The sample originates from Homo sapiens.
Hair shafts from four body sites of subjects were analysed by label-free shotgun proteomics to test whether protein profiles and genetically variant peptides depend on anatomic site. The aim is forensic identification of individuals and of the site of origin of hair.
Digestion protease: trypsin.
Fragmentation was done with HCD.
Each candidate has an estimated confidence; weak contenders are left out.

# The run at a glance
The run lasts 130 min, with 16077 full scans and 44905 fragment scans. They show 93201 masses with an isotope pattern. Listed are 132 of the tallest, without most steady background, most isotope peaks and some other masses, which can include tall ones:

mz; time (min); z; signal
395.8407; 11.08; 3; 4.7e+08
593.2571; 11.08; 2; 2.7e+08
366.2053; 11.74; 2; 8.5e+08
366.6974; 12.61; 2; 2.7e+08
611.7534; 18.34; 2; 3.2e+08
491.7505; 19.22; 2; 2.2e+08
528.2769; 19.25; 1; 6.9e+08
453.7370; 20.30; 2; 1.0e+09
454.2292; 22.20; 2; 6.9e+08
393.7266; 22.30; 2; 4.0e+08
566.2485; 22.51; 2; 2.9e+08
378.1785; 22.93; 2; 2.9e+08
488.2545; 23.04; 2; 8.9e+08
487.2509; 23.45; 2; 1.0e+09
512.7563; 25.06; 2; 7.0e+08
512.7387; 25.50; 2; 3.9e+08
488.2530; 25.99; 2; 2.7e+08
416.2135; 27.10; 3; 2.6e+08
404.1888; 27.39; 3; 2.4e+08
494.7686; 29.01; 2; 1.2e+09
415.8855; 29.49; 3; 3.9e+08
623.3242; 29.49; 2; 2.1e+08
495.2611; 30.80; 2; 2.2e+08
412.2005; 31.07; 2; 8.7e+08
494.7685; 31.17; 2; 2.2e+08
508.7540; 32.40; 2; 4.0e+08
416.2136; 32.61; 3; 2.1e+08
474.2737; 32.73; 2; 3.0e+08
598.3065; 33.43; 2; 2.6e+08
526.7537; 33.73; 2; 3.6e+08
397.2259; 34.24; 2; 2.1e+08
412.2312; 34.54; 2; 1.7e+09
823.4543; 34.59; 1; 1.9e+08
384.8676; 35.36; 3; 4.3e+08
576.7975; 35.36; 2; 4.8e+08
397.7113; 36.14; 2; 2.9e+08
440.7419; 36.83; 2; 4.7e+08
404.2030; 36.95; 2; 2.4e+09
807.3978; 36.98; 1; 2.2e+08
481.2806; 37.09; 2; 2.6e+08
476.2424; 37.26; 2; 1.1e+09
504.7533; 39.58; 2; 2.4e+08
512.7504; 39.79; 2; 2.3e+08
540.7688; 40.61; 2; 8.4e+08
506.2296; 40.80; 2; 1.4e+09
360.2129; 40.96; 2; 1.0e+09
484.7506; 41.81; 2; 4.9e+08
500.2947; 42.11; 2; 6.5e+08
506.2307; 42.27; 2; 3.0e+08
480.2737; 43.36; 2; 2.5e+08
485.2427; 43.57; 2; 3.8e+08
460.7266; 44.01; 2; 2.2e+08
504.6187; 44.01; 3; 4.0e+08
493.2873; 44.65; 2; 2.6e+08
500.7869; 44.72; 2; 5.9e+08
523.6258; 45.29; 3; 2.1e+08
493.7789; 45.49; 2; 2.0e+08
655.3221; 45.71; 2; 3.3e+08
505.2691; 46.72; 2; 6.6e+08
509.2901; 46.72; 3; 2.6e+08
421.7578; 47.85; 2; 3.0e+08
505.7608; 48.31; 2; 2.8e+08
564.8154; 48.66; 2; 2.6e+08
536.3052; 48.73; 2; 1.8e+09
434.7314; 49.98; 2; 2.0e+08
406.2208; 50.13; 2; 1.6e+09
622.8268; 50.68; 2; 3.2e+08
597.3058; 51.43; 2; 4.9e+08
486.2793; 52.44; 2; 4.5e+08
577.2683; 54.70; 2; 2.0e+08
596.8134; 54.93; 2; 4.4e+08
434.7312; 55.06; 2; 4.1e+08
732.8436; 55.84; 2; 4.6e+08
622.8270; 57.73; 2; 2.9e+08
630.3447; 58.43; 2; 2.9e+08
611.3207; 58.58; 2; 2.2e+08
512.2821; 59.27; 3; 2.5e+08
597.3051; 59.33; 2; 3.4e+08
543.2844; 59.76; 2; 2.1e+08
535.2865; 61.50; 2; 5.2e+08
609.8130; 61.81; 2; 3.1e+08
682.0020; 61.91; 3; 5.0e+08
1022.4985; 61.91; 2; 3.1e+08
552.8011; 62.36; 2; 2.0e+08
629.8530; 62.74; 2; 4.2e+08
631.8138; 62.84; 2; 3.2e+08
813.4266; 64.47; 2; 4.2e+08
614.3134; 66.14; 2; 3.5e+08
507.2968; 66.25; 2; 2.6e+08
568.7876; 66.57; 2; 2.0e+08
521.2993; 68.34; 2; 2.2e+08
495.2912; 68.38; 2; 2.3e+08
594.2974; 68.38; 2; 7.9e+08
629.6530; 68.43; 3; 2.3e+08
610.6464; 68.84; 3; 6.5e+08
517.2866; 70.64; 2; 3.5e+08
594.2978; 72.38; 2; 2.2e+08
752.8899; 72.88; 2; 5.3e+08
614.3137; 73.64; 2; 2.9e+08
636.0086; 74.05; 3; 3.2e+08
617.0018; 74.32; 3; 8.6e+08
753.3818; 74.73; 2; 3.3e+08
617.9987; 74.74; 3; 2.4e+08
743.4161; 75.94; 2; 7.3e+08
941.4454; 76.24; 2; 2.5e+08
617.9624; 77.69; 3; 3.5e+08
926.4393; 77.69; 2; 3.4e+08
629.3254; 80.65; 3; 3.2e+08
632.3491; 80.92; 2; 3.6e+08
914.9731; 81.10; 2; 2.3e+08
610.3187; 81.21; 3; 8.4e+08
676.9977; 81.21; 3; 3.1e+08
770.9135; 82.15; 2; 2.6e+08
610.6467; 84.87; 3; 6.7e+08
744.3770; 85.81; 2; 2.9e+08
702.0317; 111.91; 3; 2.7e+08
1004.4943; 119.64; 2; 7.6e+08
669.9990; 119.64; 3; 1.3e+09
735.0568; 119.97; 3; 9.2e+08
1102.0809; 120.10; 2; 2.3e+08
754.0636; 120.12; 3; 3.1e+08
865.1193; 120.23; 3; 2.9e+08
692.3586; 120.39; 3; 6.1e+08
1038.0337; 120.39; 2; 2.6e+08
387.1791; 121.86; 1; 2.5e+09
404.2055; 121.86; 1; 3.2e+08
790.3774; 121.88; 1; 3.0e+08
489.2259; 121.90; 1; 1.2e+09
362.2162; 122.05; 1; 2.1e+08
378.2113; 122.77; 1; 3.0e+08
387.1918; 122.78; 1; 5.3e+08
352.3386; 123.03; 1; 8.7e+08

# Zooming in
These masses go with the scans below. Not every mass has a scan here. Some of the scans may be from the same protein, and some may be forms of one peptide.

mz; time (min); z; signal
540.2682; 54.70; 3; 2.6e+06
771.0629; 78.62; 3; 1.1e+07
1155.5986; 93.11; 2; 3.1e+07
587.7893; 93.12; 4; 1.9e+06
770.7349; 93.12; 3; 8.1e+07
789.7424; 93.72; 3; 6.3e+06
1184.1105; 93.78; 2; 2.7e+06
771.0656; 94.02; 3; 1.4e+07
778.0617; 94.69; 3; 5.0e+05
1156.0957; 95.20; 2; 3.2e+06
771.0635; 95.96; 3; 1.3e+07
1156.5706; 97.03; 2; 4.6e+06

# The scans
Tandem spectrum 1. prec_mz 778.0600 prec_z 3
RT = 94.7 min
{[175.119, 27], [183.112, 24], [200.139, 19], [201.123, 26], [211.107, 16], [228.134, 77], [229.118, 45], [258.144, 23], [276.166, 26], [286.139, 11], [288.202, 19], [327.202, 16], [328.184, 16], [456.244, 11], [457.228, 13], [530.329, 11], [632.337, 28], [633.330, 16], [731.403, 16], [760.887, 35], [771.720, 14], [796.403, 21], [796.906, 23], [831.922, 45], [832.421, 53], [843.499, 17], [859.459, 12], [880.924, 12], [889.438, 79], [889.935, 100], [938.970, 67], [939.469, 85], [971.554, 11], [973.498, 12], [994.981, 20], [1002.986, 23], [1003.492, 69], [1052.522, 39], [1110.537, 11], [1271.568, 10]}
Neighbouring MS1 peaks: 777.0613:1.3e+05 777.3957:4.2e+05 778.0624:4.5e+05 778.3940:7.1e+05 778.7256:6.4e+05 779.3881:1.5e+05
Peak annotations: 175.119: y1 +R; 276.166: y2 +T; 632.337: y5 +LNE; 731.403: y6 +V; 859.459: y7 +Q; 973.498: y8 +N; 760.887: y13 2+; 796.403: y14 2+ +A; 831.922: y15 2+ +A; 889.438: y16 2+ +D; 938.970: y17 2+ +V; 1003.492: y18 2+ +E; 228.134: b2 +LN; 327.202: b3 +V; 456.244: b4 +E; 880.924: y16-NH3 2+; 994.981: y18-NH3 2+; 211.107: b2-NH3; 200.139: a2; 183.112: int(TV-H2O); 201.123: int(TV); 229.118: int(VE); 286.139: int(VDA); 328.184: int(VEV); 796.906: y14 2+ iso1; 832.421: y15 2+ iso1; 889.935: y16 2+ iso1; 939.469: y17 2+ iso1
Candidates:
- LNVEVDAAPTVDLNQVLNETR + a sodium ion in place of a proton (+21.982 Da) (site open) (confidence 90%)

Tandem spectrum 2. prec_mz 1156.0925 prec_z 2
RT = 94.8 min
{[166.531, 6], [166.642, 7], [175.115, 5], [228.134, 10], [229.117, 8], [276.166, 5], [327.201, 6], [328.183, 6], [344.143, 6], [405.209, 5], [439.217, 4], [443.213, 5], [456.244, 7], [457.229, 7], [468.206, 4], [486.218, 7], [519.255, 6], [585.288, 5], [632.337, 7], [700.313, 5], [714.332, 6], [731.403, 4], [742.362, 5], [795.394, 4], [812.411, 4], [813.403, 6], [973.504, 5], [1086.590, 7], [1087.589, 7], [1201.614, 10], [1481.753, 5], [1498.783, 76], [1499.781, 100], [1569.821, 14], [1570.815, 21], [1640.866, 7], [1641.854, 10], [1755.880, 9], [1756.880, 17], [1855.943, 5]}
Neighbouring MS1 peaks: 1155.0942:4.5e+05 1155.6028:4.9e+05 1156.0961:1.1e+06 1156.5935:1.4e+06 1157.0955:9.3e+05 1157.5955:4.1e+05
Against scan 1, the neutral mass is about 20.99 Da lighter. Shared peaks include that scan's y2, y5, y6 and y8.
Peak annotations: 276.166: y2 +TR; 405.209: y3 +E; 519.255: y4 +N; 632.337: y5 +L; 731.403: y6 +V; 973.504: y8 +NQ; 1086.590: y9 +L; 1201.614: y10 +D; 1498.783: y13 +PTV; 1569.821: y14 +A; 1640.866: y15 +A; 1755.880: y16 +D; 229.117: b2 +LN(deam); 328.183: b3 +V; 457.229: b4 +E; 742.362: b7 +VDA; 813.403: b8 +A; 1481.753: y13-NH3; 439.217: b4-H2O; 795.394: b8-H2O; 228.134: int(LN); 327.201: int(VLN); 344.143: int(N(deam)VE); 443.213: int(N(deam)VEV); 456.244: int(VLNE); 1087.589: y9 iso1; 1499.781: y13 iso1; 1570.815: y14 iso1; 1756.880: y16 iso1
Candidates:
- LN(deam)VEVDAAPTVDLNQVLNETR (confidence 50%)
- another sequence or form (confidence 50%)

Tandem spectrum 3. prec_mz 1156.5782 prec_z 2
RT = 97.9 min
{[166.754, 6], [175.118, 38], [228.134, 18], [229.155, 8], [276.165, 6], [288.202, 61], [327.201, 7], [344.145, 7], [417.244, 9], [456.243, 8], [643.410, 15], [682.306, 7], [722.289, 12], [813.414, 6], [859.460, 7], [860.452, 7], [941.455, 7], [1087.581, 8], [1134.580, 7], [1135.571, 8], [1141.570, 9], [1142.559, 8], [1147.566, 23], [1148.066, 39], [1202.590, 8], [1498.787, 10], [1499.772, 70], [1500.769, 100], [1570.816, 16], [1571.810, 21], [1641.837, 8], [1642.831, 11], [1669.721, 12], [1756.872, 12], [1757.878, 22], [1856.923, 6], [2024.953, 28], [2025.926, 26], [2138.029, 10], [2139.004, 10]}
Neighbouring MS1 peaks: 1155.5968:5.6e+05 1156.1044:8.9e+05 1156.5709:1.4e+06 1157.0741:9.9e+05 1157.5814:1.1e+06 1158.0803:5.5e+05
Peak annotations: 175.118: y1 +R; 276.165: y2 +T; 859.460: y7; 1087.581: y9 +LN(deam); 1202.590: y10 +D; 1499.772: y13 +PTV; 1570.816: y14 +A; 1641.837: y15 +A; 1756.872: y16 +D; 228.134: b2 +LN; 327.201: b3 +V; 456.243: b4 +E; 1147.566: precursor-NH3 2+; 344.145: int(EVD); 1148.066: precursor-NH3 2+ iso1; 1500.769: y13 iso1; 1571.810: y14 iso1; 1642.831: y15 iso1; 1757.878: y16 iso1
Candidates:
- LNVEVDAAPTVDLN(deam)QVLNETR picked at isotope +1 (confidence 35%)
- LNVEVDAAPTVDLNQ(deam)VLNETR picked at isotope +1 (confidence 5%)
- another sequence or form (confidence 60%)

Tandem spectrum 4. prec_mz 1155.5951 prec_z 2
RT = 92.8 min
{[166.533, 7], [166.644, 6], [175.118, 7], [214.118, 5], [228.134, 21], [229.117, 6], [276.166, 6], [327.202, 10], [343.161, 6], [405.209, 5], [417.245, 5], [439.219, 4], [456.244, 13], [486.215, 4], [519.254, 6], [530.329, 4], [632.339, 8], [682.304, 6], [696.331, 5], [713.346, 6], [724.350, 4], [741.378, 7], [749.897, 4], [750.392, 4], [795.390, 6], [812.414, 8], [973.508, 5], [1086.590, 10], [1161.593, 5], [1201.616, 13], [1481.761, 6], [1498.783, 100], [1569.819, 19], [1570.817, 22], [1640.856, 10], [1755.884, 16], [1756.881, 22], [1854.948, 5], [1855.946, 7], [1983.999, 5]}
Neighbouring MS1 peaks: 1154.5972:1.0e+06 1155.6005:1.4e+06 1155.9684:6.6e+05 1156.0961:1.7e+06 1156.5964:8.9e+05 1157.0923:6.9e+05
Compared with scan 1, the neutral mass is about 21.98 Da lighter. The peaks in common include scan 1's b2, b3, b4, y1, y2, y5 and y8. Moved by the same mass, divided by the ion's charge: scan 1's y13 2+ to 749.897.
Peak annotations: 175.118: y1 +R; 276.166: y2 +T; 405.209: y3 +E; 519.254: y4 +N; 632.339: y5 +L; 973.508: y8 +NQV; 1086.590: y9 +L; 1201.616: y10 +D; 1498.783: y13 +PTV; 749.897: y13 2+; 1569.819: y14 +A; 1640.856: y15 +A; 1755.884: y16 +D; 1854.948: y17 +V; 1983.999: y18 +E; 228.134: b2 +LN; 327.202: b3 +V; 456.244: b4 +E; 741.378: b7 +VDA; 812.414: b8 +A; 1481.761: y13-NH3; 439.219: b4-NH3; 724.350: b7-NH3; 795.390: b8-NH3; 214.118: int(NV); 229.117: int(VE); 343.161: int(NVE); 750.392: y13 2+ iso1; 1570.817: y14 iso1; 1756.881: y16 iso1; 1855.946: y17 iso1
Candidates:
- LNVEVDAAPTVDLNQVLNETR (confidence 99%)

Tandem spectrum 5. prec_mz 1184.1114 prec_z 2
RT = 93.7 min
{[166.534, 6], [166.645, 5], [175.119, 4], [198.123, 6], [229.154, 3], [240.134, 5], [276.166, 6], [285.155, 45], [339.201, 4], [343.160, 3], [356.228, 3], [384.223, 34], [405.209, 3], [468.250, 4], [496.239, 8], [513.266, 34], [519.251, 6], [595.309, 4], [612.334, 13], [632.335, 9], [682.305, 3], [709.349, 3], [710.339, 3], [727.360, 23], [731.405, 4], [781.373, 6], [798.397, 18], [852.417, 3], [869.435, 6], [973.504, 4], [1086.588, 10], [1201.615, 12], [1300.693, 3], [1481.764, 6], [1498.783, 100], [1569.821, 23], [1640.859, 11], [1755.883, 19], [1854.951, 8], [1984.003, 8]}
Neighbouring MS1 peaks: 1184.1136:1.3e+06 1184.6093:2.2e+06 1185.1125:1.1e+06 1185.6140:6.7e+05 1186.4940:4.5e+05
Peak annotations: 175.119: y1 +R; 276.166: y2 +T; 405.209: y3 +E; 519.251: y4 +N; 632.335: y5 +L; 731.405: y6 +V; 973.504: y8 +NQ; 1086.588: y9 +L; 1201.615: y10 +D; 1300.693: y11 +V; 1498.783: y13 +PT; 1569.821: y14 +A; 1640.859: y15 +A; 1755.883: y16 +D; 1854.951: y17 +V; 1984.003: y18 +E; 285.155: b2 +(cam)-LN; 384.223: b3 +V; 513.266: b4 +E; 612.334: b5 +V; 727.360: b6 +D; 798.397: b7 +A; 869.435: b8 +A; 1481.764: y13-NH3; 496.239: b4-NH3; 595.309: b5-NH3; 709.349: b6-H2O; 710.339: b6-NH3; 781.373: b7-NH3; 852.417: b8-NH3; 356.228: a3; 240.134: int(AAP); 343.160: int(NVE)
Candidates:
- (cam)-LNVEVDAAPTVDLNQVLNETR (confidence 30%)
- another sequence or form (confidence 70%)

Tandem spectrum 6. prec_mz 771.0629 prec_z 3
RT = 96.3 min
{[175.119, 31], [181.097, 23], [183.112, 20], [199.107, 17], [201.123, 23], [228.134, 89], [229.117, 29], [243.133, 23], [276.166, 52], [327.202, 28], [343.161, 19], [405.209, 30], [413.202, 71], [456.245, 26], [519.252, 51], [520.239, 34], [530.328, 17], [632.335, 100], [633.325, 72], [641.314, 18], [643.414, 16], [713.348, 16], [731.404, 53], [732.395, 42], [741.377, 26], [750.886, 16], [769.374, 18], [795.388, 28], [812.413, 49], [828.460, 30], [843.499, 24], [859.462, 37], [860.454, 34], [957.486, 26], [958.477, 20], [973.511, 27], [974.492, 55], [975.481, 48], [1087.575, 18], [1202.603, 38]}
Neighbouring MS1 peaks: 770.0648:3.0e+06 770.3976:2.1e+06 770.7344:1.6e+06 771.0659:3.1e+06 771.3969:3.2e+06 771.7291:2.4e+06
Against scan 4, the neutral mass is about 0.99 Da heavier. Shared peaks include scan 4's b4, b7, b8, y1, y2, y3, y4 and y5. Shifted by that mass: that scan's y8 to 974.492, y9 to 1087.575, y10 to 1202.603.
Peak annotations: 175.119: y1 +R; 276.166: y2 +T; 405.209: y3 +E; 519.252: y4 +N; 632.335: y5 +L; 731.404: y6 +V; 859.462: y7 +Q; 974.492: y8 +N(deam); 1087.575: y9 +L; 1202.603: y10 +D; 228.134: b2 +LN; 327.202: b3 +V; 456.245: b4 +E; 741.377: b7 +VDA; 812.413: b8 +A; 795.388: b8-NH3; 181.097: int(PT-H2O); 183.112: int(TV-H2O); 199.107: int(PT); 201.123: int(TV); 229.117: int(VE); 343.161: int(NVE); 413.202: int(PTVD); 641.314: int(PTVDLN(deam))
Candidates:
- LNVEVDAAPTVDLN(deam)QVLNETR (confidence 90%)
- LNVEVDAAPTVDLNQ(deam)VLNETR (confidence 5%)
The fragments leave the site open.

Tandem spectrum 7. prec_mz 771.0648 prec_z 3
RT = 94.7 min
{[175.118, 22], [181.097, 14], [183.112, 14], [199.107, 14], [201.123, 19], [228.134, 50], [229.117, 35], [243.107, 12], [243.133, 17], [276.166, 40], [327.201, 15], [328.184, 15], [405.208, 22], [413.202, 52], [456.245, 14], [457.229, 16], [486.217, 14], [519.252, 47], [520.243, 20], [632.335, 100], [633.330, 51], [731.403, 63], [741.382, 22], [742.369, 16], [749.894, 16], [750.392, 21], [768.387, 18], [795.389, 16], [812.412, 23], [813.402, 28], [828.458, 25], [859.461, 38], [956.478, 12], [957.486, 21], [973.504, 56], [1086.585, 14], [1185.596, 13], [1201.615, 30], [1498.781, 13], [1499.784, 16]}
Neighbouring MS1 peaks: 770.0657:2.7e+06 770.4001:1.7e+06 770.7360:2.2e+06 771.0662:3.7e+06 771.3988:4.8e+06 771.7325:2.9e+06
Peak annotations: 175.118: y1 +R; 276.166: y2 +T; 405.208: y3 +E; 519.252: y4 +N; 632.335: y5 +L; 731.403: y6 +V; 859.461: y7 +Q; 973.504: y8 +N; 1086.585: y9 +L; 1201.615: y10 +D; 1498.781: y13 +PTV; 749.894: y13 2+; 228.134: b2 +LN; 327.201: b3 +V; 456.245: b4 +E; 741.382: b7 +VDA; 812.412: b8 +A; 956.478: y8-NH3; 795.389: b8-NH3; 181.097: int(PT-H2O); 183.112: int(TV-H2O); 199.107: int(PT); 201.123: int(TV); 229.117: int(VE); 243.107: int(NQ); 328.184: int(VEV); 413.202: int(PTVD); 750.392: y13 2+ iso1; 957.486: y8-NH3 iso1; 1499.784: y13 iso1
Candidates:
- LNVEVDAAPTVDLNQVLNETR picked at isotope +1 (confidence 40%)
- LN(deam)VEVDAAPTVDLNQVLNETR (confidence 30%)
- another sequence or form (confidence 30%)
A deamidated peptide is hard to tell from a heavier isotope of the unmodified one.

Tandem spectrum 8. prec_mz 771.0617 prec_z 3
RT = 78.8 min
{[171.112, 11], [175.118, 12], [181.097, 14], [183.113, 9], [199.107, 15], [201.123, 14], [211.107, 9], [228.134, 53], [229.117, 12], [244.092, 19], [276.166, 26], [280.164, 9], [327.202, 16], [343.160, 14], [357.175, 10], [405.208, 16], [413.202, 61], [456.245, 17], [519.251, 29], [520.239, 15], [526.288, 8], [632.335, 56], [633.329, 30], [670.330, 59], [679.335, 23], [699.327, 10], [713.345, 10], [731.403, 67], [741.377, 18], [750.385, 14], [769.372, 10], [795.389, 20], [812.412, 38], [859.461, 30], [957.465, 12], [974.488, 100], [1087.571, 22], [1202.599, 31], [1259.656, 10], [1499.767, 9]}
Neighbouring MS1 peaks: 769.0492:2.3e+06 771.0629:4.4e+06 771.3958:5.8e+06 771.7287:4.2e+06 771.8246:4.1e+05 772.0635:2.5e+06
The same precursor as scan 6, but 18 min earlier. Recurring here: that scan's y3, y4, y5, y6, y7, y8, y9 and y10.
Peak annotations: 175.118: y1 +R; 276.166: y2 +T; 405.208: y3 +E; 519.251: y4 +N; 632.335: y5 +L; 731.403: y6 +V; 859.461: y7 +Q; 974.488: y8 +N(deam); 1087.571: y9 +L; 1202.599: y10 +D; 1499.767: y13 +PTV; 750.385: y13 2+; 228.134: b2 +LN; 327.202: b3 +V; 456.245: b4 +E; 741.377: b7 +VDA; 812.412: b8 +A; 957.465: y8-NH3; 211.107: b2-NH3; 795.389: b8-NH3; 171.112: int(PT-CO); 181.097: int(PT-H2O); 183.113: int(TV-H2O); 199.107: int(PT); 201.123: int(TV); 229.117: int(VE); 244.092: int(N(deam)Q); 343.160: int(NVE); 357.175: int(LN(deam)Q); 413.202: int(PTVD); 526.288: int(PTVDL)
Candidates:
- LNVEVDAAPTVDLN(deam)QVLNETR (confidence 98%)

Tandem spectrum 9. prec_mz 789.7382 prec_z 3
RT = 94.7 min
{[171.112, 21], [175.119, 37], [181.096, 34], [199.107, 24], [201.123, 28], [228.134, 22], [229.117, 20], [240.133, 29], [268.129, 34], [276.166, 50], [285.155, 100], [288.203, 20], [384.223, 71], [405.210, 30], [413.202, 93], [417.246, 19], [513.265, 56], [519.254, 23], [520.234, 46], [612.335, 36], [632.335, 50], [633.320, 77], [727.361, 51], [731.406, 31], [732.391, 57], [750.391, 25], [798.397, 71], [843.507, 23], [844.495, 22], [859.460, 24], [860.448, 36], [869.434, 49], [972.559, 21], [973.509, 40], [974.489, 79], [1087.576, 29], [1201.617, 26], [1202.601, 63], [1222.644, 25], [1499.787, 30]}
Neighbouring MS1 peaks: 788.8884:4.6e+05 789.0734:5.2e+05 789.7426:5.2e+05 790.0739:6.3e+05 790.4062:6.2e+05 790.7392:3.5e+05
Peak annotations: 175.119: y1 +R; 276.166: y2 +T; 405.210: y3 +E; 519.254: y4 +N; 632.335: y5 +L; 731.406: y6 +V; 859.460: y7 +Q; 973.509: y8 +N; 1201.617: y10 +DL; 171.112: b1 +(cam)-L; 285.155: b2 +N; 384.223: b3 +V; 513.265: b4 +E; 612.335: b5 +V; 727.361: b6 +D; 798.397: b7 +A; 869.434: b8 +A; 268.129: b2-NH3; 181.096: int(PT-H2O); 199.107: int(PT); 201.123: int(TV); 228.134: int(LN); 229.117: int(VE); 240.133: int(AAP); 413.202: int(PTVD)
Candidates:
- (cam)-LNVEVDAAPTVDLNQVLNETR (confidence 40%)
- another sequence or form (confidence 60%)

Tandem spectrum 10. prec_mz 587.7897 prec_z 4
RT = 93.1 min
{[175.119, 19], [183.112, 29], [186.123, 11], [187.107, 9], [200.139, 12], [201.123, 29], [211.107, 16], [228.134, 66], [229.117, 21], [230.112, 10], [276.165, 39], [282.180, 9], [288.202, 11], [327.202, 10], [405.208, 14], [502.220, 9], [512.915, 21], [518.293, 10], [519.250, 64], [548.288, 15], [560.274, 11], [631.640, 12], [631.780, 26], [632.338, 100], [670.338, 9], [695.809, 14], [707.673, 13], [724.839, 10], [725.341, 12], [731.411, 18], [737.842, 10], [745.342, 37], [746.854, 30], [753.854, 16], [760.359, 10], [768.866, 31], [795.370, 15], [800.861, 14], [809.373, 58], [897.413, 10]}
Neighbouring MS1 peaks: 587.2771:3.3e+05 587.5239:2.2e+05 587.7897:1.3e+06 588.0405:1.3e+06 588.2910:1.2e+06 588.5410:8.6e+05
Relative to scan 4, this peptide measures about 37.95 Da heavier. Recurring here: that scan's b2, b3, y1, y2, y3, y4 and y5. Moved by the same mass, divided by the ion's charge: that scan's y13 2+ to 768.866.
Peak annotations: 175.119: y1 +R; 276.165: y2 +T; 405.208: y3 +E; 519.250: y4 +N; 632.338: y5 +L; 768.866: y13 2+; 897.413: y16 2+ +DAA; 228.134: b2 +LN; 327.202: b3 +V; 670.338: b6 +EVD; 502.220: y4-NH3; 760.359: y13-NH3 2+; 211.107: b2-NH3; 200.139: a2; 183.112: int(TV-H2O); 201.123: int(TV); 229.117: int(VE)
Candidates:
- LNVEVDAAPTVDLNQVLNETR plus a calcium ion in place of two protons (+37.947 Da), site not determined (confidence 90%)

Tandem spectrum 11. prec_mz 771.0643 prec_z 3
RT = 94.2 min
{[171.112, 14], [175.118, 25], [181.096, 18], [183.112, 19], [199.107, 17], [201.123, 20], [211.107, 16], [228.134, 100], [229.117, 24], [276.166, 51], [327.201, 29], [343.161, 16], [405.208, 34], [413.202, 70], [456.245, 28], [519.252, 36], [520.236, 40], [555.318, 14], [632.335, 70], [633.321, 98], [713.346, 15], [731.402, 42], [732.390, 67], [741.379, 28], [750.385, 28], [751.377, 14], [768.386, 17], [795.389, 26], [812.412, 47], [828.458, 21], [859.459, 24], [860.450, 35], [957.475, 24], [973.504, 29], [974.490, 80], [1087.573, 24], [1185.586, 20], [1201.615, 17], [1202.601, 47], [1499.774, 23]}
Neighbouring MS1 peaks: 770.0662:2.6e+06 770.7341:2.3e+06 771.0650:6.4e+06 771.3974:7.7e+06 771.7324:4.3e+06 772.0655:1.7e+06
Same precursor as scan 6, but 2 min earlier. A modification may sit on another residue here, which would move the fragments between the two sites. Recurring here: scan 6's b7, b8, y1, y2, y3, y8, y9 and y10.
Peak annotations: 175.118: y1 +R; 276.166: y2 +T; 405.208: y3 +E; 520.236: y4 +N(deam); 633.321: y5 +L; 732.390: y6 +V; 860.450: y7 +Q; 974.490: y8 +N; 1087.573: y9 +L; 1202.601: y10 +D; 1499.774: y13 +PTV; 750.385: y13 2+; 228.134: b2 +LN; 327.201: b3 +V; 456.245: b4 +E; 555.318: b5 +V; 741.379: b7 +DA; 812.412: b8 +A; 957.475: y8-NH3; 1185.586: y10-NH3; 211.107: b2-NH3; 795.389: b8-NH3; 171.112: int(PT-CO); 181.096: int(PT-H2O); 183.112: int(TV-H2O); 199.107: int(PT); 201.123: int(TV); 229.117: int(VE); 343.161: int(NVE); 413.202: int(PTVD)
Candidates:
- LNVEVDAAPTVDLNQVLN(deam)ETR (confidence 55%)
- LNVEVDAAPTVDLN(deam)QVLNETR (confidence 20%)
- LNVEVDAAPTVDLNQ(deam)VLNETR (confidence 20%)
The fragments leave the site open.

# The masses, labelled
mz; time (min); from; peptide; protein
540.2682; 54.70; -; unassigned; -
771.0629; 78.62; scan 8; LNVEVDAAPTVDLN(deam)QVLNETR; KRT33A (or a close relative)
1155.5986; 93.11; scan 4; LNVEVDAAPTVDLNQVLNETR; KRT33A (or a close relative)
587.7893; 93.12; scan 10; LNVEVDAAPTVDLNQVLNETR, carrying a calcium ion in place of two protons (+37.947 Da) at an undetermined site; KRT33A (or a close relative)
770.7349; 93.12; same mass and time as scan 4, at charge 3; LNVEVDAAPTVDLNQVLNETR; KRT33A (or a close relative)
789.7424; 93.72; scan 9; (cam)-LNVEVDAAPTVDLNQVLNETR (only a guess); KRT33A (or a close relative), if the peptide is right
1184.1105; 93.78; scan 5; (cam)-LNVEVDAAPTVDLNQVLNETR (only a guess); KRT33A (or a close relative), if the peptide is right
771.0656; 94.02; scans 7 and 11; LNVEVDAAPTVDLNQVLN(deam)ETR (site uncertain); KRT33A (or a close relative)
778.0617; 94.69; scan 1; LNVEVDAAPTVDLNQVLNETR with a sodium ion in place of a proton (+21.982 Da) (unlocalised); KRT33A (or a close relative)
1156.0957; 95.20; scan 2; LN(deam)VEVDAAPTVDLNQVLNETR (uncertain); KRT33A (or a close relative), if the peptide is right
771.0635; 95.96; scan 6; LNVEVDAAPTVDLN(deam)QVLNETR (site uncertain); KRT33A (or a close relative)
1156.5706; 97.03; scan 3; LNVEVDAAPTVDLN(deam)QVLNETR picked at isotope +1 (only a guess); KRT33A (or a close relative), if the peptide is right